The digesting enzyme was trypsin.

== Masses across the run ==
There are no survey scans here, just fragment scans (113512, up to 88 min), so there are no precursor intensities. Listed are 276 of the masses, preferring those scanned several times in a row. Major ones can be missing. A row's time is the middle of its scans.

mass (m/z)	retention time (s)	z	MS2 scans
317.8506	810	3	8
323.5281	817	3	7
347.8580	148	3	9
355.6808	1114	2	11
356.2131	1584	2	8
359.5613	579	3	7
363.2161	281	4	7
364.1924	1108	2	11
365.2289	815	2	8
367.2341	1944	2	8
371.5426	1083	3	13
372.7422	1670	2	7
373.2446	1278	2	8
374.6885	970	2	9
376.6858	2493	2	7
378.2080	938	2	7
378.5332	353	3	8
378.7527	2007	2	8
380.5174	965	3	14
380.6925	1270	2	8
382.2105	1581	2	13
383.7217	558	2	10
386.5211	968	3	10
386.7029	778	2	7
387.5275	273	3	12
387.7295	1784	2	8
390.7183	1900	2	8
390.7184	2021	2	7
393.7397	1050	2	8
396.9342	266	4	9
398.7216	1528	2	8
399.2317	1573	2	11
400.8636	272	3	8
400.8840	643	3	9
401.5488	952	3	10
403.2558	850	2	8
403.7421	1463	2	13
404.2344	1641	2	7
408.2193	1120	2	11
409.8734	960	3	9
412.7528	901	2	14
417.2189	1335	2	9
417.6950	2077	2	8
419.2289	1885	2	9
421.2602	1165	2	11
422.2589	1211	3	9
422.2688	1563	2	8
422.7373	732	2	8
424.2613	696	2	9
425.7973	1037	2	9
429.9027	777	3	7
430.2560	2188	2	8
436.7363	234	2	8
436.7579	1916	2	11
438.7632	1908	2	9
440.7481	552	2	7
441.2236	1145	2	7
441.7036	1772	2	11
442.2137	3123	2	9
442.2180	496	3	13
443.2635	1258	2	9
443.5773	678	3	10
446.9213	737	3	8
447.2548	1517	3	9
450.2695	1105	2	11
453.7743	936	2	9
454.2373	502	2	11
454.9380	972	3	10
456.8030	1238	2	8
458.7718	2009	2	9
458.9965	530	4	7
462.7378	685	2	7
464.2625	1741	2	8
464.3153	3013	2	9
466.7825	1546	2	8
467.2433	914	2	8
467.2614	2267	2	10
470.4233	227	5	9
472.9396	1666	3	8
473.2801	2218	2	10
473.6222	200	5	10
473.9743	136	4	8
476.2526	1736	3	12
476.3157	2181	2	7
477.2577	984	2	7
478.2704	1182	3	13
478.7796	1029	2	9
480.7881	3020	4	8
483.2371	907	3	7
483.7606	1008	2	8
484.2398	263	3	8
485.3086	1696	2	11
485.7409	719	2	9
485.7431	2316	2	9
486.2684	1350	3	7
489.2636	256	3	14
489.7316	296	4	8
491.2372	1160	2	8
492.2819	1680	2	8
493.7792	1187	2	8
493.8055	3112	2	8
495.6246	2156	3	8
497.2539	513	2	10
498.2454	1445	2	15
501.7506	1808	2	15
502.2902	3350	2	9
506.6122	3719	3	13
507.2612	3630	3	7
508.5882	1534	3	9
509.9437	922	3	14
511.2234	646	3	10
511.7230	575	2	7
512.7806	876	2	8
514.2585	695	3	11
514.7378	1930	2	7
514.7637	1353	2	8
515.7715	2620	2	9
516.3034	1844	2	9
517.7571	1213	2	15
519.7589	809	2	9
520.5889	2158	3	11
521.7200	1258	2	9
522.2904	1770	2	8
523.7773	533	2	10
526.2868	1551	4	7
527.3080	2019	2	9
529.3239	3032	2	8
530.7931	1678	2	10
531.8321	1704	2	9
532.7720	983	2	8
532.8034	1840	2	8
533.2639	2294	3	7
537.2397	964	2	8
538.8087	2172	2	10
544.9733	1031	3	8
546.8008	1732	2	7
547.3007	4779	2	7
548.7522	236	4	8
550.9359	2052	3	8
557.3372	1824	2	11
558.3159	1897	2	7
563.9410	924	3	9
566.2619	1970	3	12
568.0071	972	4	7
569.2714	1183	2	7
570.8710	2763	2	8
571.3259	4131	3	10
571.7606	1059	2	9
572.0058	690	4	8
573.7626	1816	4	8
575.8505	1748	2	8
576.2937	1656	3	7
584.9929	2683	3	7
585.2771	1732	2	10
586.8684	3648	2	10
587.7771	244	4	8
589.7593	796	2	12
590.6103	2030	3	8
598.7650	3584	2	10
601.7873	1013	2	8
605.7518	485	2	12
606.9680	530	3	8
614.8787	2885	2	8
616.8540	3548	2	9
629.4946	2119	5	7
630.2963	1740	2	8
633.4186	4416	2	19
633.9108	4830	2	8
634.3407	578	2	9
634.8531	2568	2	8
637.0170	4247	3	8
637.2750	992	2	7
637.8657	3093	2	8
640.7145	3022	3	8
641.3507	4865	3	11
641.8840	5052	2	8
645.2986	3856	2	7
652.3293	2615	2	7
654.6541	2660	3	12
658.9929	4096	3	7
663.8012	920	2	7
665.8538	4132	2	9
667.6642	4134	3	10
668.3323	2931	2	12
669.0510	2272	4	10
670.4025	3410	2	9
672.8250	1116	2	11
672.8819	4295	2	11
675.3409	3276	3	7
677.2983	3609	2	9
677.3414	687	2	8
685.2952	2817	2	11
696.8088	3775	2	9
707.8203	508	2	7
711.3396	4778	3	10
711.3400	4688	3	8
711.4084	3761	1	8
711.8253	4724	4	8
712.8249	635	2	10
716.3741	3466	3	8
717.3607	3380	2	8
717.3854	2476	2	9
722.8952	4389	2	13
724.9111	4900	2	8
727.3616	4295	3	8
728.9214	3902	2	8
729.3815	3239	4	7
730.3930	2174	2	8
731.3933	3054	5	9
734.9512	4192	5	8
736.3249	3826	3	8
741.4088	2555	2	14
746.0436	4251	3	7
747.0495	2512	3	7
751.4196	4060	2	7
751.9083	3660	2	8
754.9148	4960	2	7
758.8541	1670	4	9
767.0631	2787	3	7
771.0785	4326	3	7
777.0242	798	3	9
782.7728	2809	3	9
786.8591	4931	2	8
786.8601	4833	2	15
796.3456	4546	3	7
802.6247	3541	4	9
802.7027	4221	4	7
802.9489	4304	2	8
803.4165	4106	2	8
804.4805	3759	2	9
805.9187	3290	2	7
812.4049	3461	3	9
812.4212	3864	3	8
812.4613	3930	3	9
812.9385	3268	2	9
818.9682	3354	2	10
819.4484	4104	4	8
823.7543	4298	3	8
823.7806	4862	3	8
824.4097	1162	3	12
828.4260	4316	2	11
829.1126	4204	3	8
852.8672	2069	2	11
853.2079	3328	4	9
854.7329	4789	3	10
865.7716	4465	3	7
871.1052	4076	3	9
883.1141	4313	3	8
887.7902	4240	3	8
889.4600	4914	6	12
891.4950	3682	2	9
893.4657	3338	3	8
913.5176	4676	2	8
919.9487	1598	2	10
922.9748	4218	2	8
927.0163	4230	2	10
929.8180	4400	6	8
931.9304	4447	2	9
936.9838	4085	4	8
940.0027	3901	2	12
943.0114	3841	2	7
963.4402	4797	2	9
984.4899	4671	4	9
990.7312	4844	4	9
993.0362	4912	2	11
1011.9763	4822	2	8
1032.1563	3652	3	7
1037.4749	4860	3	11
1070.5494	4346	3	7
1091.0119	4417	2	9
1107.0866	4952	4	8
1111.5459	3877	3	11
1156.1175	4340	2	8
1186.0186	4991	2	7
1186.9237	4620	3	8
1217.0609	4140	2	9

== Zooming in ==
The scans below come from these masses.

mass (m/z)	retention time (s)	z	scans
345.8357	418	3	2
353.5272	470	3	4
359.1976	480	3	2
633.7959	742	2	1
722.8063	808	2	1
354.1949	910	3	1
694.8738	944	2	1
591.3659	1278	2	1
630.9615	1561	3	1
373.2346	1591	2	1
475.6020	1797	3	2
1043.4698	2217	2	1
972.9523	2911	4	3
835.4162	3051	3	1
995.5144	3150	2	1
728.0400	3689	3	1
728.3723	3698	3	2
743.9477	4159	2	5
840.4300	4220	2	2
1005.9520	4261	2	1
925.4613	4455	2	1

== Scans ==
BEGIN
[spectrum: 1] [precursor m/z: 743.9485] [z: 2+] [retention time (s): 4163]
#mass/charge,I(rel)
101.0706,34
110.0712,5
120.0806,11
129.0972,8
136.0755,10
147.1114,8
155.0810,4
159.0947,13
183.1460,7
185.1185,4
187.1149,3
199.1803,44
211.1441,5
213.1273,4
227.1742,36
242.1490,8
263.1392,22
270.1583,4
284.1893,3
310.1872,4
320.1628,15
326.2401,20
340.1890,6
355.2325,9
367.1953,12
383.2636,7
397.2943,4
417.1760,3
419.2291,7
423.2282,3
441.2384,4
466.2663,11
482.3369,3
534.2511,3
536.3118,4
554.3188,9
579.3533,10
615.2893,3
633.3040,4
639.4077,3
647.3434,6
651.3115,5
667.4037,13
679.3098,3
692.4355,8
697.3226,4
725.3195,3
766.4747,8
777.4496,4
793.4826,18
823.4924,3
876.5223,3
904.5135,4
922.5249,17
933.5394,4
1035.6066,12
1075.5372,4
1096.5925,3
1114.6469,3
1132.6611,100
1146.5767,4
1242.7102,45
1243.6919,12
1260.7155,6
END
What it could be:
1. IIQPLETLLVGYK (confidence 99%)
Annotated peaks:
imm Q: 101.0706
imm Y: 136.0755
y1+: 147.1114
a2+: 199.1803
internal PL: 211.1441
b2+: 227.1742
internal IQ: 242.1490
internal VGY: 320.1628
internal PLE: 340.1890
b3+: 355.2325
y3+: 367.1953
internal LLVG: 383.2636
y4+: 466.2663
internal PLETL: 554.3188
y5+: 579.3533
internal PLETLL: 667.4037
y6+: 692.4355
b7-H2O+: 777.4496
y7+: 793.4826
y8-H2O+: 904.5135
y8+: 922.5249
y9+: 1035.6066
y10-H2O+: 1114.6469
y10+: 1132.6611
y11-H2O+: 1242.7102
y11-NH3+: 1243.6919
y11+: 1260.7155

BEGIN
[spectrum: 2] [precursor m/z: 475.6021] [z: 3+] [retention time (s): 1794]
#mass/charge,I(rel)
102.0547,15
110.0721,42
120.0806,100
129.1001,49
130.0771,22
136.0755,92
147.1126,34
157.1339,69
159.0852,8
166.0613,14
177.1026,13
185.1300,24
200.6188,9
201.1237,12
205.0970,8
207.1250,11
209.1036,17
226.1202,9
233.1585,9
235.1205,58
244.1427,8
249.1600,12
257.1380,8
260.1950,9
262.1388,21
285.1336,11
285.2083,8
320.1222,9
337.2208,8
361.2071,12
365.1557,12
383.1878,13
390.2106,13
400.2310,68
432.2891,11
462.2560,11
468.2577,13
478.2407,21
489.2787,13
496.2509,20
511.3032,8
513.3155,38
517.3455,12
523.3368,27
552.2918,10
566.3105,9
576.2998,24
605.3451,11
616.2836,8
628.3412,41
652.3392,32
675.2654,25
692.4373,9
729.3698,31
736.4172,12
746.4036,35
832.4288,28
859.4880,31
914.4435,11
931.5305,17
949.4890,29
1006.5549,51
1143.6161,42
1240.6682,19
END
What it could be:
1. LAPHFIGLNTVDK (confidence 99%)
Annotated peaks:
imm H: 110.0721
imm F: 120.0806
y1+: 147.1126
a2+: 157.1339
b2+: 185.1300
y2+: 262.1388
y3+: 361.2071
y4+: 462.2560
internal PHFIG: 552.2918
b5+: 566.3105
y5+: 576.2998
y7-NH3+: 729.3698
b7+: 736.4172
y7+: 746.4036
y8+: 859.4880
y9+: 1006.5549
y10+: 1143.6161
y11+: 1240.6682
Probable second peptide in the scan: AHSSIVGFDLPQR, 3+, precursor 476.25. Ions: b2+ 209.1036, y3+ 400.2310, b5+ 496.2509, y4+ 513.3155, y5+ 628.3412, b7+ 652.3392, y7+ 832.4288

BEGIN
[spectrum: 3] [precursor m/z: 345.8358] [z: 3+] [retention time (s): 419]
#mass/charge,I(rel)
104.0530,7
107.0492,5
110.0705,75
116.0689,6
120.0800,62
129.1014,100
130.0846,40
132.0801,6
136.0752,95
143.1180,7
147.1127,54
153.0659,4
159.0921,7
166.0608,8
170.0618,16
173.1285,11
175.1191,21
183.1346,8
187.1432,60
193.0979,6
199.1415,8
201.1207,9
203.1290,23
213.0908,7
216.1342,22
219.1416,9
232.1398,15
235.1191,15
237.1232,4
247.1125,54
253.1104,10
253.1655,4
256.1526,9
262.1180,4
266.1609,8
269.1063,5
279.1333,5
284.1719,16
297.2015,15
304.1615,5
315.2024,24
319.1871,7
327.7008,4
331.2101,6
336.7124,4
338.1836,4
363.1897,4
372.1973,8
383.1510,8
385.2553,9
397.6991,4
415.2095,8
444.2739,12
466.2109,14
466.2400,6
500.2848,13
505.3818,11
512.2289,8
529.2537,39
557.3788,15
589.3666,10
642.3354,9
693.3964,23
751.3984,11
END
What it could be:
1. EYTINMHK (confidence 99%)
Annotated peaks:
imm M: 104.0530
imm H: 110.0705
y1-H2O+: 129.1014
y1-NH3+: 130.0846
imm Y: 136.0752
y1+: 147.1127
y2-H2O+: 266.1609
y2+: 284.1719
y6-H2O++: 363.1897
y6++: 372.1973
internal NMH: 383.1510
y3+: 415.2095
y4-NH3+: 512.2289
y4+: 529.2537
y5+: 642.3354

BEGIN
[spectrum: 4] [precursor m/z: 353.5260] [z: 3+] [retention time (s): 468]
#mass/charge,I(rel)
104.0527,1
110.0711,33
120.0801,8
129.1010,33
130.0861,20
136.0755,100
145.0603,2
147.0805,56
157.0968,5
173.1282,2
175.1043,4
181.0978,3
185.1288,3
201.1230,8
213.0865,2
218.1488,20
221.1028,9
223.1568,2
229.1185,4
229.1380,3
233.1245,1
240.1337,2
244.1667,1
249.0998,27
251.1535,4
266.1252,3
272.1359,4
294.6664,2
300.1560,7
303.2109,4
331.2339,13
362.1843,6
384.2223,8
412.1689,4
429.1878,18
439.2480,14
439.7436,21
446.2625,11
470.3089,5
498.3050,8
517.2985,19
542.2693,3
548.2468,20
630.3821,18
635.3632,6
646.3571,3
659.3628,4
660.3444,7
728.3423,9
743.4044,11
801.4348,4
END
What it could be:
1. YQHLADLAK (confidence 99%)
Annotated peaks:
imm H: 110.0711
y1-H2O+: 129.1010
y1-NH3+: 130.0861
imm Y: 136.0755
internal LA: 185.1288
y2-NH3+: 201.1230
y2+: 218.1488
internal DL: 229.1185
internal QH: 266.1252
internal LAD: 300.1560
y3+: 331.2339
y7++: 384.2223
b3-NH3+: 412.1689
b3+: 429.1878
y8-H2O++: 439.2480
y8-NH3++: 439.7436
y4+: 446.2625
y5+: 517.2985
b4+: 542.2693
y6+: 630.3821
b6+: 728.3423

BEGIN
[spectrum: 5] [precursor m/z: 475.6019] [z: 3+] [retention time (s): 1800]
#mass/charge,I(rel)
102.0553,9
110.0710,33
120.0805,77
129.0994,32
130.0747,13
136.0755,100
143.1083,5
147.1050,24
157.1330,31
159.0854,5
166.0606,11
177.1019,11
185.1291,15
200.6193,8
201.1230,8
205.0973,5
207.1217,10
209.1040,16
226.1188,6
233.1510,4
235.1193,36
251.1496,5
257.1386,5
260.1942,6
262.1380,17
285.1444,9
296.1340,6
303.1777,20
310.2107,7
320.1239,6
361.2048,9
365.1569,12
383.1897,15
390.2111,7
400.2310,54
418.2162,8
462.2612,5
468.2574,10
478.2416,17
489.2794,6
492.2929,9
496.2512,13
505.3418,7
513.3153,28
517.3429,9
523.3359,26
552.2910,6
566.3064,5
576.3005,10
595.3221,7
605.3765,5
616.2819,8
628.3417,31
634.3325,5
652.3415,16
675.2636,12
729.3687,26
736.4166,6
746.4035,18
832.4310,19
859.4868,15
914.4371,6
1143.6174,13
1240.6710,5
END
Same precursor as scan 2 and at about the same time. Recurring here: scan 2's y2+, y3+, y4+, y5+, y7+, y8+, y10+ and y11+.
What it could be:
1. LAPHFIGLNTVDK (confidence 99%)
Annotated peaks:
imm H: 110.0710
imm F: 120.0805
a2+: 157.1330
b2+: 185.1291
y2+: 262.1380
y3+: 361.2048
y4+: 462.2612
internal PHFIG: 552.2910
b5+: 566.3064
y5+: 576.3005
y7-NH3+: 729.3687
b7+: 736.4166
y7+: 746.4035
y8+: 859.4868
y10+: 1143.6174
y11+: 1240.6710
Probable second peptide in the scan: AHSSIVGFDLPQR, 3+, precursor 476.25. Ions: b2+ 209.1040, b3+ 296.1340, y2+ 303.1777, y3+ 400.2310, b5+ 496.2512, y4+ 513.3153, b6+ 595.3221, y5+ 628.3417, b7+ 652.3415, y7+ 832.4310, b9+ 914.4371

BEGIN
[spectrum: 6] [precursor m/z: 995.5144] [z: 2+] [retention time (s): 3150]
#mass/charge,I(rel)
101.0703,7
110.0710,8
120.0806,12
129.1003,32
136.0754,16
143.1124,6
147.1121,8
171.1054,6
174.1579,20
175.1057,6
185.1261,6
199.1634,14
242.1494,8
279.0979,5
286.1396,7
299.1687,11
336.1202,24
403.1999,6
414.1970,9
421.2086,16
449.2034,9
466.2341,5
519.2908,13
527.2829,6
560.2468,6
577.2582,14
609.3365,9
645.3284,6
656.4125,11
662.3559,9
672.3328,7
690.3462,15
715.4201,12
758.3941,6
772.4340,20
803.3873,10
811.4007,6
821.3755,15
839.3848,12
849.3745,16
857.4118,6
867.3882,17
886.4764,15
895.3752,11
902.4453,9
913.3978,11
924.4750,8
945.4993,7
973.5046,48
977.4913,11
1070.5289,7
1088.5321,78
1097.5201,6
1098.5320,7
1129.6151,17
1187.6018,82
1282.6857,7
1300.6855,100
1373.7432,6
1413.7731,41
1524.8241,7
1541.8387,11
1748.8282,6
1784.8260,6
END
What it could be:
1. YDGLQILVDSNGPVGSTVR (confidence 99%)
Annotated peaks:
imm Q: 101.0703
imm Y: 136.0754
internal LQ: 242.1494
b2+: 279.0979
internal DGL: 286.1396
b3+: 336.1202
internal DGLQ: 414.1970
a4+: 421.2086
b4+: 449.2034
y5+: 519.2908
b5+: 577.2582
a6+: 662.3559
b6-H2O+: 672.3328
b6+: 690.3462
y7+: 715.4201
y8+: 772.4340
y9+: 886.4764
y10+: 973.5046
y11-H2O+: 1070.5289
y11+: 1088.5321
y12+: 1187.6018
y13-H2O+: 1282.6857
y13+: 1300.6855
y14+: 1413.7731
y15-NH3+: 1524.8241
y15+: 1541.8387

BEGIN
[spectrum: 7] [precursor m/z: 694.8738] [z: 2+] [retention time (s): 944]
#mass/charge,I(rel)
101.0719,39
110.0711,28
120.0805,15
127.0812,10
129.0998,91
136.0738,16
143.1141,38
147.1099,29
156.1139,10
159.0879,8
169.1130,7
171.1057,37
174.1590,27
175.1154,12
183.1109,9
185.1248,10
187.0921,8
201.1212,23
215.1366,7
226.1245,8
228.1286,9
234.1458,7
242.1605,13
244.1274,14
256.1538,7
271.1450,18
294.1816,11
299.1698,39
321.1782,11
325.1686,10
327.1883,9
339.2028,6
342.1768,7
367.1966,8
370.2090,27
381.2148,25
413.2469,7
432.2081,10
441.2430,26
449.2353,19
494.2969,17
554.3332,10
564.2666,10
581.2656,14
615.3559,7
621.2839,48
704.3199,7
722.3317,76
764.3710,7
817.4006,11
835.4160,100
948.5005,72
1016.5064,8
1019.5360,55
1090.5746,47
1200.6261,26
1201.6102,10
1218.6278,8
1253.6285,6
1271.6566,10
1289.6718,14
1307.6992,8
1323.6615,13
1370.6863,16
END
What it could be:
1. AVQAAILTGDQSSK (confidence 99%)
Annotated peaks:
imm Q: 101.0719
y1+: 147.1099
y2+: 234.1458
b3+: 299.1698
y3+: 321.1782
b4+: 370.2090
y4-NH3+: 432.2081
b5+: 441.2430
y4+: 449.2353
b6+: 554.3332
y5+: 564.2666
y6+: 621.2839
y7-H2O+: 704.3199
y7+: 722.3317
y8-H2O+: 817.4006
y8+: 835.4160
y9+: 948.5005
y10+: 1019.5360
y11+: 1090.5746
y12-H2O+: 1200.6261
y12-NH3+: 1201.6102
y12+: 1218.6278

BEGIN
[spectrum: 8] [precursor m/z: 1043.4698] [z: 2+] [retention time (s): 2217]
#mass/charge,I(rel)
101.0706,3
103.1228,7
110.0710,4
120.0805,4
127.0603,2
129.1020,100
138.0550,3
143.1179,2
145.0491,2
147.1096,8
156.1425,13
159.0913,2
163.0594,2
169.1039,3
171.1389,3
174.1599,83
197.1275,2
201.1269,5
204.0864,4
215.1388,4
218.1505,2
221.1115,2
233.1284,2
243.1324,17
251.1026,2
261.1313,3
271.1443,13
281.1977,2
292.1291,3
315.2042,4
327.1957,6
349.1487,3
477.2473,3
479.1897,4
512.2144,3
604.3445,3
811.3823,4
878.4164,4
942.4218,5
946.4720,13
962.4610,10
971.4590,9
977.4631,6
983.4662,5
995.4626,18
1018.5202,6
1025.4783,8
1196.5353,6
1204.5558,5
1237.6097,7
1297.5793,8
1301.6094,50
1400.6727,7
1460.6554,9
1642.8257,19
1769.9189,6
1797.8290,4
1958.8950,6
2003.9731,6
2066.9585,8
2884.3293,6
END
What it could be:
1. YGYQLYTSNPSGNYSGWK via the M+1 peak (confidence 90%)
Annotated peaks:
imm Q: 101.0706
y1-H2O+: 129.1020
imm W: 159.0913
y4+: 477.2473
b4+: 512.2144
y7+: 811.3823
y9-H2O+: 977.4631
y9+: 995.4626
y11+: 1196.5353
y12+: 1297.5793
y13+: 1460.6554

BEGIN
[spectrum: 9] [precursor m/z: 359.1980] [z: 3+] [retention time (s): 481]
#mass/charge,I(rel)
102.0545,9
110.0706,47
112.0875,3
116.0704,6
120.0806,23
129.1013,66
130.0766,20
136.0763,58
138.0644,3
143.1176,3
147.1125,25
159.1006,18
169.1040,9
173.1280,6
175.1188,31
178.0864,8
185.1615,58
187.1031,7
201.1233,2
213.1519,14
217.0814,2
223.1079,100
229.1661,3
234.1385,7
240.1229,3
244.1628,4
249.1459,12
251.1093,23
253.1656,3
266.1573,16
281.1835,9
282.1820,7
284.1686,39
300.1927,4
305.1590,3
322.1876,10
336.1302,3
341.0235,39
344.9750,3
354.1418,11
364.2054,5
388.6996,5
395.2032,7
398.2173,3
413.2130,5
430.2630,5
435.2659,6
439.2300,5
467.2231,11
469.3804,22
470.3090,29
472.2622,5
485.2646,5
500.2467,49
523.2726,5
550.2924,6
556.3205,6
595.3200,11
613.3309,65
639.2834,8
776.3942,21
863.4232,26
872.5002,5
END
What it could be:
1. LVSYLSEHK (confidence 99%)
Annotated peaks:
imm E: 102.0545
imm H: 110.0706
y1-H2O+: 129.1013
imm Y: 136.0763
y1+: 147.1125
internal LS-CO: 173.1280
a2+: 185.1615
internal LS: 201.1233
internal SE: 217.0814
b3-H2O+: 282.1820
y2+: 284.1686
b3+: 300.1927
internal SEH-H2O: 336.1302
internal SEH: 354.1418
y6++: 388.6996
y3-H2O+: 395.2032
y3+: 413.2130
internal LSEH: 467.2231
y4+: 500.2467
y5-H2O+: 595.3200
y5+: 613.3309
y6+: 776.3942
y7+: 863.4232

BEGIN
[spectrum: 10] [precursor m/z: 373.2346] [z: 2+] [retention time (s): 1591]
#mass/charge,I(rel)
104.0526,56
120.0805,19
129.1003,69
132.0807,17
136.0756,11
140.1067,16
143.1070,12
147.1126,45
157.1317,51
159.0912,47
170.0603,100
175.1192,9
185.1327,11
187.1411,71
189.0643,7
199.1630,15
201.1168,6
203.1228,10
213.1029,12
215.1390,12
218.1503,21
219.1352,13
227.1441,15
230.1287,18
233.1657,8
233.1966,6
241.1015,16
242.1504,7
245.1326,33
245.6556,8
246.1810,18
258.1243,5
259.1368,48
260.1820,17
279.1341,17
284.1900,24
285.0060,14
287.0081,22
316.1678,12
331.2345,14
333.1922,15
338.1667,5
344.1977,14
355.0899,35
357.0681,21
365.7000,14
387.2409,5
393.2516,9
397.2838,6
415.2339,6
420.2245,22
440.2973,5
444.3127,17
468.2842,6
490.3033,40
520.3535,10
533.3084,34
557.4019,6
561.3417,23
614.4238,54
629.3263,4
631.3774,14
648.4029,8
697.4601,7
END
What it could be:
1. MGILLAK (confidence 99%)
Annotated peaks:
imm M: 104.0526
y1+: 147.1126
y2+: 218.1503
y3+: 331.2345
a4+: 387.2409
b4+: 415.2339
y4+: 444.3127
y5+: 557.4019
y6+: 614.4238

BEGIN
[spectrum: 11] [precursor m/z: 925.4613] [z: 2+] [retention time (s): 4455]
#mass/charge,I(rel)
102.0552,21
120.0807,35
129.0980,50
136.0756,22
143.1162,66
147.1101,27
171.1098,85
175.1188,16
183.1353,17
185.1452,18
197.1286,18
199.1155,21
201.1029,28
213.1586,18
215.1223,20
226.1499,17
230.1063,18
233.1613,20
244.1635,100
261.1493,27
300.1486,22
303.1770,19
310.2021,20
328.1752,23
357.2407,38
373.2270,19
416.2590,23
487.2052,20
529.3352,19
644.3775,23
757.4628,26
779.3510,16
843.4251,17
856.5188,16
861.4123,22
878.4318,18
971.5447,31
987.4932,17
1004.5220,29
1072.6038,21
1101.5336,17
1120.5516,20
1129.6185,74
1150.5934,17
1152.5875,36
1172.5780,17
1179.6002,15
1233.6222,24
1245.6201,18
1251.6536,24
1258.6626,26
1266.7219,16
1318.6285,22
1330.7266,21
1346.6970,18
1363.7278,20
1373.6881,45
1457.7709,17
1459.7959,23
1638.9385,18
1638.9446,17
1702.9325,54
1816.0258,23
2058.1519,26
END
What it could be:
1. VDLM[+15.9949]DEGTDVIDILAGR via the M+2 peak (confidence 99%)
Annotated peaks:
imm E: 102.0552
y1+: 175.1188
y3+: 303.1770
y4+: 416.2590
y5+: 529.3352
y6+: 644.3775
y7+: 757.4628
y8+: 856.5188
y9+: 971.5447
y10+: 1072.6038
y11+: 1129.6185
y12+: 1258.6626
y13+: 1373.6881

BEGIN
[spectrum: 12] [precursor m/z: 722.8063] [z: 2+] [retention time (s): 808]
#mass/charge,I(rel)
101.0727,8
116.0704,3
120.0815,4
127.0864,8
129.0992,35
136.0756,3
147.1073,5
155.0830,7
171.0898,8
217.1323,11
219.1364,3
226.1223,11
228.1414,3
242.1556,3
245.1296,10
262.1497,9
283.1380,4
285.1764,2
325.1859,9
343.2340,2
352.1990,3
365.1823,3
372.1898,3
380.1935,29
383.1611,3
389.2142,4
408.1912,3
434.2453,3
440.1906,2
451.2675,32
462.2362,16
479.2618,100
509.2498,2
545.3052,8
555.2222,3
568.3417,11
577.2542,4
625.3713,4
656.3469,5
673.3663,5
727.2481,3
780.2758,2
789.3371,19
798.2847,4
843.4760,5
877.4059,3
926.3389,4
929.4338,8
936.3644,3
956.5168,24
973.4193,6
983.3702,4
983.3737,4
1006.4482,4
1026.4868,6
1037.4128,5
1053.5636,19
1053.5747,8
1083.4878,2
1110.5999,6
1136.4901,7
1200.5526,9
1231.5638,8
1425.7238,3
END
What it could be:
1. PFYTM[+15.9949]PDAEDSR (confidence 75%)
Annotated peaks:
imm F: 120.0815
imm Y: 136.0756
a2+: 217.1323
b2+: 245.1296
y2+: 262.1497
a3+: 380.1935
b3+: 408.1912
y5+: 577.2542
y7+: 789.3371
y8+: 936.3644
y9-CH4SO+: 973.4193
y9+: 1037.4128

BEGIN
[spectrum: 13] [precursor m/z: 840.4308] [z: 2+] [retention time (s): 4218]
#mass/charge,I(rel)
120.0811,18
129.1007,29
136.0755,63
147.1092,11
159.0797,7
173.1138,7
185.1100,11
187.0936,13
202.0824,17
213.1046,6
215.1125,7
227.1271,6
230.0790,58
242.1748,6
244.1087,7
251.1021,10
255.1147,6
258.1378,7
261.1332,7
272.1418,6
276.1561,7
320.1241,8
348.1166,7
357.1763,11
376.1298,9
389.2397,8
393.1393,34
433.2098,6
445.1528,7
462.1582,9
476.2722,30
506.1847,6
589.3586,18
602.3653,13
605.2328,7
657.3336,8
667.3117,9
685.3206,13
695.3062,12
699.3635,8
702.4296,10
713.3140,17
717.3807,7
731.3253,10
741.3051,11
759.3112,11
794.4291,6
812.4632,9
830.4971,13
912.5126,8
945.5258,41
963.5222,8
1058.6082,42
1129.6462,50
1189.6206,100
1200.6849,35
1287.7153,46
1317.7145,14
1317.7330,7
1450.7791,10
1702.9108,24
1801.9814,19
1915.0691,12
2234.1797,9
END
What it could be:
1. NDYSAALDQLLSLEK (confidence 99%)
Annotated peaks:
y1-H2O+: 129.1007
imm Y: 136.0755
a2+: 202.0824
b2+: 230.0790
internal YS: 251.1021
y2+: 276.1561
internal LDQ: 357.1763
y3+: 389.2397
b3+: 393.1393
b4-H2O+: 462.1582
y4+: 476.2722
y5+: 589.3586
y13-NH3++: 717.3807
y7+: 830.4971
y8+: 945.5258
y9+: 1058.6082
y10+: 1129.6462
y11+: 1200.6849
y12+: 1287.7153
y13+: 1450.7791

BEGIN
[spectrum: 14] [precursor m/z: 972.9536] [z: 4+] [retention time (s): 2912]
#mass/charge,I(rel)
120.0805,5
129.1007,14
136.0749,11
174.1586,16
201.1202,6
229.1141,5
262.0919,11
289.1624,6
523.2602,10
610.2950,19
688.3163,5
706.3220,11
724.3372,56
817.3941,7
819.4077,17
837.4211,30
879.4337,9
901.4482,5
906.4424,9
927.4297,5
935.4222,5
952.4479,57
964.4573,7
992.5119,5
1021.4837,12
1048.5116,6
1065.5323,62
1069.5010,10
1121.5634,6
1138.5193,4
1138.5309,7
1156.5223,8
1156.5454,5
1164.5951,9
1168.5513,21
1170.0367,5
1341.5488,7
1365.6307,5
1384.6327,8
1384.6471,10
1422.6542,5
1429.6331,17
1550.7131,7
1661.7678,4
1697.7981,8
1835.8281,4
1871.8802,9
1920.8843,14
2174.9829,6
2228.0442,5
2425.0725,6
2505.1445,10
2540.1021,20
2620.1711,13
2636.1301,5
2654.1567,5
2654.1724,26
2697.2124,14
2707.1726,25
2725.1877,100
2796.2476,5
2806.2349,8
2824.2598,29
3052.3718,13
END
What it could be:
1. GPSQAQHISYSLDGGYTFQHYSDNAVLDINSSNFR (confidence 99%)
Annotated peaks:
imm F: 120.0805
imm Y: 136.0749
y4+: 523.2602
y5+: 610.2950
b7-H2O+: 688.3163
b7+: 706.3220
y6+: 724.3372
b8+: 819.4077
y7+: 837.4211
b9+: 906.4424
y8-NH3+: 935.4222
y8+: 952.4479
y9-NH3+: 1048.5116
y9+: 1065.5323
b10+: 1069.5010
b11-H2O+: 1138.5309
b11+: 1156.5454
y10+: 1164.5951
b13+: 1384.6471
b16+: 1661.7678
b20+: 2174.9829
y19+: 2228.0442
b22+: 2425.0725
y22+: 2505.1445
b23+: 2540.1021
y23+: 2620.1711
b24-H2O+: 2636.1301
b24+: 2654.1567
a25+: 2697.2124
b25-H2O+: 2707.1726
b25+: 2725.1877
a26+: 2796.2476
b26-H2O+: 2806.2349
b26+: 2824.2598
b28+: 3052.3718

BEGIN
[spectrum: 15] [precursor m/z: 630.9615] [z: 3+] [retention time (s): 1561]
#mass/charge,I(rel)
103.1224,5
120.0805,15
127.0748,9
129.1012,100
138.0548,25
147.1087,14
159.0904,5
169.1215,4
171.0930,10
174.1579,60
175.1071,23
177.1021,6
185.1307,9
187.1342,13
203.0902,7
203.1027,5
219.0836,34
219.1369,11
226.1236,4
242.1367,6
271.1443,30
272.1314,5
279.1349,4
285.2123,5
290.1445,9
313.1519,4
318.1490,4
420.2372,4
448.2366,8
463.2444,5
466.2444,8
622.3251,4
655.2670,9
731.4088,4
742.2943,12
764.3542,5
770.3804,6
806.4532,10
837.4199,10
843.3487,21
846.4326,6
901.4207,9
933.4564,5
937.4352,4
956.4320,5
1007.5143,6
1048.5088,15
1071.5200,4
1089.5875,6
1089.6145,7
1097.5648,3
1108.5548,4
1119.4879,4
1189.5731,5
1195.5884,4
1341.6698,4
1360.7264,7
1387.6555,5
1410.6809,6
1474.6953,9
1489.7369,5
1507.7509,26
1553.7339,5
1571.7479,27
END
What it could be:
1. TNANQAGIYITSYSDDR via the M+2 peak (confidence 90%)
Annotated peaks:
y3++: 203.0902
y2-H2O+: 272.1314
y2+: 290.1445
y5+: 655.2670
y6+: 742.2943
b8+: 770.3804
y7+: 843.3487
y8+: 956.4320
y9+: 1119.4879

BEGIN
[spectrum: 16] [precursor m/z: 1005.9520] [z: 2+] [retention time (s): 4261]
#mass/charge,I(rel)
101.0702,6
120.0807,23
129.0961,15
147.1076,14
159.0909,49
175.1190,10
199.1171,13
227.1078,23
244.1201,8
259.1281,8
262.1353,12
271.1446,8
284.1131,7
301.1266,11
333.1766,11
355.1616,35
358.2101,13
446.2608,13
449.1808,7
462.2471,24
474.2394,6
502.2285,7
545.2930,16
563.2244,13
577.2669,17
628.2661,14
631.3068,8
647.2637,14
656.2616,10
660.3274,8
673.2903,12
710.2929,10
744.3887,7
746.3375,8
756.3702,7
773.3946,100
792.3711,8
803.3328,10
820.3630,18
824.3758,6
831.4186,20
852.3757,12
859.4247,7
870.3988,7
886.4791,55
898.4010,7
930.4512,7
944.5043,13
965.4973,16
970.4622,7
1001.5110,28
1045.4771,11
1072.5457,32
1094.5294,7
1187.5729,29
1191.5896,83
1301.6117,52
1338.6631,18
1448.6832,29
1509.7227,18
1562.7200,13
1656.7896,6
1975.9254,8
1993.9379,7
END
What it could be:
1. FDWNFNDADLPVDTWR (confidence 99%)
Annotated peaks:
imm F: 120.0807
imm W: 159.0909
y1+: 175.1190
b3+: 449.1808
y3+: 462.2471
internal VDTW: 502.2285
b4+: 563.2244
y4+: 577.2669
b5+: 710.2929
y6-NH3+: 756.3702
y6+: 773.3946
y7+: 886.4791
y8+: 1001.5110
y9+: 1072.5457
y10+: 1187.5729
y11+: 1301.6117
y12+: 1448.6832
y13+: 1562.7200

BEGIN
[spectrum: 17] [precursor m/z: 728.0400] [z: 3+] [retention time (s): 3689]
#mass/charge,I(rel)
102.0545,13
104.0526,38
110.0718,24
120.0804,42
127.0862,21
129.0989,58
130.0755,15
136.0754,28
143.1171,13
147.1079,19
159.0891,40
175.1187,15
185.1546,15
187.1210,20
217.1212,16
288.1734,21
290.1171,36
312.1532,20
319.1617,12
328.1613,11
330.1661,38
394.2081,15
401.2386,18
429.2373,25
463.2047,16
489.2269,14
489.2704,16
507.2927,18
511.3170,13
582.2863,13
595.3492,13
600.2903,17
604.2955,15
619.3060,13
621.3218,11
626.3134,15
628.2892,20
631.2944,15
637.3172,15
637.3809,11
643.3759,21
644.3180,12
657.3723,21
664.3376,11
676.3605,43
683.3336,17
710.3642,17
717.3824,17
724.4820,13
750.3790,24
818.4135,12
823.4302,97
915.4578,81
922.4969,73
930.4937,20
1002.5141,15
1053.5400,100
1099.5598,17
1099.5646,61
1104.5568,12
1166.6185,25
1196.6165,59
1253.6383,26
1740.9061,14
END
What it could be:
1. VADSGITWVGPPADVIDAVGDK (confidence 90%)
Annotated peaks:
a2+: 143.1171
imm W: 159.0891
y3+: 319.1617
y5+: 489.2704
y6+: 604.2955
b7-H2O+: 626.3134
y7+: 717.3824
y10+: 1002.5141
y11+: 1099.5646
y12+: 1196.6165
y13+: 1253.6383

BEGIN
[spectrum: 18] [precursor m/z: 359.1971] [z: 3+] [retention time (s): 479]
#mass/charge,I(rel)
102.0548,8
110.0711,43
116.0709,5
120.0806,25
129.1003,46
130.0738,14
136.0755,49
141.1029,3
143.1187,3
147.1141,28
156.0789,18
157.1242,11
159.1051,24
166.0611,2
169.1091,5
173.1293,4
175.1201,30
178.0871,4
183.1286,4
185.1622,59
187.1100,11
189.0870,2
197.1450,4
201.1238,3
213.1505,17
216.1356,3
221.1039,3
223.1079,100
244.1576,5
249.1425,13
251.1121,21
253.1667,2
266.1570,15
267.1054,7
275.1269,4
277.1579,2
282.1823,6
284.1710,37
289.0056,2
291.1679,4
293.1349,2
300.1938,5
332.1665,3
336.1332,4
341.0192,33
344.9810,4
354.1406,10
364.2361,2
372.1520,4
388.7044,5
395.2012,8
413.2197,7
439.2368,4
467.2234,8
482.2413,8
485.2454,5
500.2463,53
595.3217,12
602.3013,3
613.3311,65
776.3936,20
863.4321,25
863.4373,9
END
Same precursor as scan 9 and at about the same time. Shared peaks include scan 9's y1+, y2+, y3+, y4+, y5+, y6+, y6++ and y7+.
What it could be:
1. LVSYLSEHK (confidence 99%)
Annotated peaks:
imm E: 102.0548
imm H: 110.0711
imm Y: 136.0755
y1+: 147.1141
internal LS-CO: 173.1293
a2+: 185.1622
internal VS: 187.1100
internal LS: 201.1238
internal YL: 277.1579
b3-H2O+: 282.1823
y2+: 284.1710
b3+: 300.1938
internal SEH-H2O: 336.1332
internal SEH: 354.1406
y6++: 388.7044
y3-H2O+: 395.2012
y3+: 413.2197
y4-H2O+: 482.2413
y4+: 500.2463
y5-H2O+: 595.3217
y5+: 613.3311
y6+: 776.3936
y7+: 863.4321

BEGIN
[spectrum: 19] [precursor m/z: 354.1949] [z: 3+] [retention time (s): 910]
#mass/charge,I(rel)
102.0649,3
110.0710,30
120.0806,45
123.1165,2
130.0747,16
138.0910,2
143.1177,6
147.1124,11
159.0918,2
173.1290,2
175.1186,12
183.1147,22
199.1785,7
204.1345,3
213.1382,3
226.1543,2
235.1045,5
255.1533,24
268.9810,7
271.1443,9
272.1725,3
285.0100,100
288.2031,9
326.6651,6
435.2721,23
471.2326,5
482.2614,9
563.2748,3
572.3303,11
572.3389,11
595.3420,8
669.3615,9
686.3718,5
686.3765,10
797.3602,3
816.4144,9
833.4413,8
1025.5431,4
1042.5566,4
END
What it could be:
1. QVFNHFIR (confidence 99%)
Annotated peaks:
imm H: 110.0710
imm F: 120.0806
y1+: 175.1186
y2+: 288.2031
y3+: 435.2721
b4-H2O+: 471.2326
y4+: 572.3303
y5+: 686.3718
y6-NH3+: 816.4144
y6+: 833.4413

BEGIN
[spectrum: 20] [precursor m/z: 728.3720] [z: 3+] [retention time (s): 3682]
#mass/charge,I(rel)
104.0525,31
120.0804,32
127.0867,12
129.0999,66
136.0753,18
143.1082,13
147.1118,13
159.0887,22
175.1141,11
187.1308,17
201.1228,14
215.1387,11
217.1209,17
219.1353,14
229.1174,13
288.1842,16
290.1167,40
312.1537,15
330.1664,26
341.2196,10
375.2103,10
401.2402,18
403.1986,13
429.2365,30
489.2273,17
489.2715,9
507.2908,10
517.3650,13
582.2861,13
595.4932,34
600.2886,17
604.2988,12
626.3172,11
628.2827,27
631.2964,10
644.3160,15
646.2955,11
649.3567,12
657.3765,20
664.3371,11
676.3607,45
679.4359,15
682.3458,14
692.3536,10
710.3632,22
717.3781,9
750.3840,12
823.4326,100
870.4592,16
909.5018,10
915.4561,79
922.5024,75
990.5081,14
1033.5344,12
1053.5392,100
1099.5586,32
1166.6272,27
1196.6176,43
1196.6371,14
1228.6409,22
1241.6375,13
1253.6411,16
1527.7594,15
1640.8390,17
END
What it could be:
1. VADSGITWVGPPADVIDAVGDK via the M+1 peak (confidence 90%)
Annotated peaks:
y1+: 147.1118
y5+: 489.2715
y6+: 604.2988
b7-H2O+: 626.3172
b7+: 644.3160
y7+: 717.3781
y11+: 1099.5586
y12+: 1196.6176
y13+: 1253.6411

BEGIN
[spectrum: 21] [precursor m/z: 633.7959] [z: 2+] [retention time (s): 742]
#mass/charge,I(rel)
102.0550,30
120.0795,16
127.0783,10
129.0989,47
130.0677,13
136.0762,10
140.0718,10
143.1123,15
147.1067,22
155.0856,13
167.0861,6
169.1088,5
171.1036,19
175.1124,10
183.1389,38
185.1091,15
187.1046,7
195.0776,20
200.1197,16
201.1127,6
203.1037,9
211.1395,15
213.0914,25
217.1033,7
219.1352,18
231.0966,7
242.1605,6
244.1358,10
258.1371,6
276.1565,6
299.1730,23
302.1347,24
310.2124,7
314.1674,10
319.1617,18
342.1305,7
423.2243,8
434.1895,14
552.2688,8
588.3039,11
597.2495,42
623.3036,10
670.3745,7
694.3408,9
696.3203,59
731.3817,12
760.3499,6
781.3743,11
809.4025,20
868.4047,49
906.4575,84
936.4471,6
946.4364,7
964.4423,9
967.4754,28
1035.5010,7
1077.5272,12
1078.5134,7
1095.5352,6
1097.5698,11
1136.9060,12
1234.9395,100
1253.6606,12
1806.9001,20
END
What it could be:
1. ETEPIVYDGDK via the M+1 peak (confidence 90%)
Annotated peaks:
a1+: 102.0550
imm Y: 136.0762
a2+: 203.1037
b2+: 231.0966
y3-NH3+: 302.1347
internal PIV: 310.2124
y3+: 319.1617
b3-H2O+: 342.1305
y4+: 434.1895
b5-H2O+: 552.2688
internal PIVYD: 588.3039
y5+: 597.2495
y6+: 696.3203
y7+: 809.4025
y8+: 906.4575
y9+: 1035.5010

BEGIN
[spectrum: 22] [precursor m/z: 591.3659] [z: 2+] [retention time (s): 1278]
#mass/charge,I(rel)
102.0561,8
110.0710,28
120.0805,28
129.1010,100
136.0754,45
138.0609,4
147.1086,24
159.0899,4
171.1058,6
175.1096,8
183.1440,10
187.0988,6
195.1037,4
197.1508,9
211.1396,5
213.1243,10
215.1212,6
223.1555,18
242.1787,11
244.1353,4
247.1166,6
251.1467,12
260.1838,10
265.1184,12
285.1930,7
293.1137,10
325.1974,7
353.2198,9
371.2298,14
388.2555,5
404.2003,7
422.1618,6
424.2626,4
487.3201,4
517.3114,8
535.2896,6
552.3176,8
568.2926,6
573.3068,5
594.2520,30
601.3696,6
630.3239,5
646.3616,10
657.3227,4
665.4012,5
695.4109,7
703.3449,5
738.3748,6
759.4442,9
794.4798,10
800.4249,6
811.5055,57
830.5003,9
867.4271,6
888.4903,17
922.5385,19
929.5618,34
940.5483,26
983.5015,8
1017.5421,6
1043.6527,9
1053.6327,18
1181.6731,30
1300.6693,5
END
What it could be:
1. KLEPLNVQLK (confidence 99%)
Annotated peaks:
imm E: 102.0561
y1-H2O+: 129.1010
b3-H2O+: 353.2198
b3+: 371.2298
y3+: 388.2555
y4+: 487.3201
internal PLNVQ: 552.3176
y5+: 601.3696
internal PLNVQL: 665.4012
b6+: 695.4109
b7+: 794.4798
y7+: 811.5055
b8+: 922.5385
y8+: 940.5483
y9+: 1053.6327

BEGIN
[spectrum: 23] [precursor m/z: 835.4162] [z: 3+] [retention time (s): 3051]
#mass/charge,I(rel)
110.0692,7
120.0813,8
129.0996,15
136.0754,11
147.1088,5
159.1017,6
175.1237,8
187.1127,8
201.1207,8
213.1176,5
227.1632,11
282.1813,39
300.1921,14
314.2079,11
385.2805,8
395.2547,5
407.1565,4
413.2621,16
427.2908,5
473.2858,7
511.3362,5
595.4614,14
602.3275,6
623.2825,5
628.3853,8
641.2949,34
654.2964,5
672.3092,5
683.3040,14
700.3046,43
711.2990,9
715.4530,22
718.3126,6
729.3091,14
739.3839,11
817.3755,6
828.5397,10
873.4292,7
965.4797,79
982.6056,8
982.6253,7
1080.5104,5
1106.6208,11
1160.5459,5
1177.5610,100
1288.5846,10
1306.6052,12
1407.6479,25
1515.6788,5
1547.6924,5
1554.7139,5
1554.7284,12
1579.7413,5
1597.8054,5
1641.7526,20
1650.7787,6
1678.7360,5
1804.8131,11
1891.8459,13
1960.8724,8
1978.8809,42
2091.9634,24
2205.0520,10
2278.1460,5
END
What it could be:
1. VSLLISSYSFTEPDPEHEGQLR (confidence 99%)
Annotated peaks:
imm H: 110.0692
imm F: 120.0813
imm Y: 136.0754
b3-H2O+: 282.1813
b3+: 300.1921
internal SLL: 314.2079
internal SLLI: 427.2908
y4+: 473.2858
y5+: 602.3275
y6+: 739.3839
y8+: 965.4797
y9+: 1080.5104
y10+: 1177.5610
y11-H2O+: 1288.5846
y11+: 1306.6052
y12+: 1407.6479
y13+: 1554.7139
y14+: 1641.7526
y15+: 1804.8131
y16+: 1891.8459
y17-H2O+: 1960.8724
y17+: 1978.8809
y18+: 2091.9634
y19+: 2205.0520

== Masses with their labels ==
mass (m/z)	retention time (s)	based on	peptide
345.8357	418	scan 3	EYTINMHK
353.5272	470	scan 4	YQHLADLAK
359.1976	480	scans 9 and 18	LVSYLSEHK
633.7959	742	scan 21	ETEPIVYDGDK via the M+1 peak
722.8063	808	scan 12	PFYTM[+15.9949]PDAEDSR (uncertain)
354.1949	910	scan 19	QVFNHFIR
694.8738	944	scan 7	AVQAAILTGDQSSK
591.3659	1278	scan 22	KLEPLNVQLK
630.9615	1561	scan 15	TNANQAGIYITSYSDDR via the M+2 peak
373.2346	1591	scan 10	MGILLAK
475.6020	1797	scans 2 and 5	LAPHFIGLNTVDK
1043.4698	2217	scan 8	YGYQLYTSNPSGNYSGWK via the M+1 peak
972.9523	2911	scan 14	GPSQAQHISYSLDGGYTFQHYSDNAVLDINSSNFR
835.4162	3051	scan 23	VSLLISSYSFTEPDPEHEGQLR
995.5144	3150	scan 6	YDGLQILVDSNGPVGSTVR
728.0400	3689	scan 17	VADSGITWVGPPADVIDAVGDK
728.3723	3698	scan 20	VADSGITWVGPPADVIDAVGDK via the M+1 peak
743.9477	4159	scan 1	IIQPLETLLVGYK
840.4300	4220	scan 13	NDYSAALDQLLSLEK
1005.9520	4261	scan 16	FDWNFNDADLPVDTWR
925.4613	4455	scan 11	VDLM[+15.9949]DEGTDVIDILAGR via the M+2 peak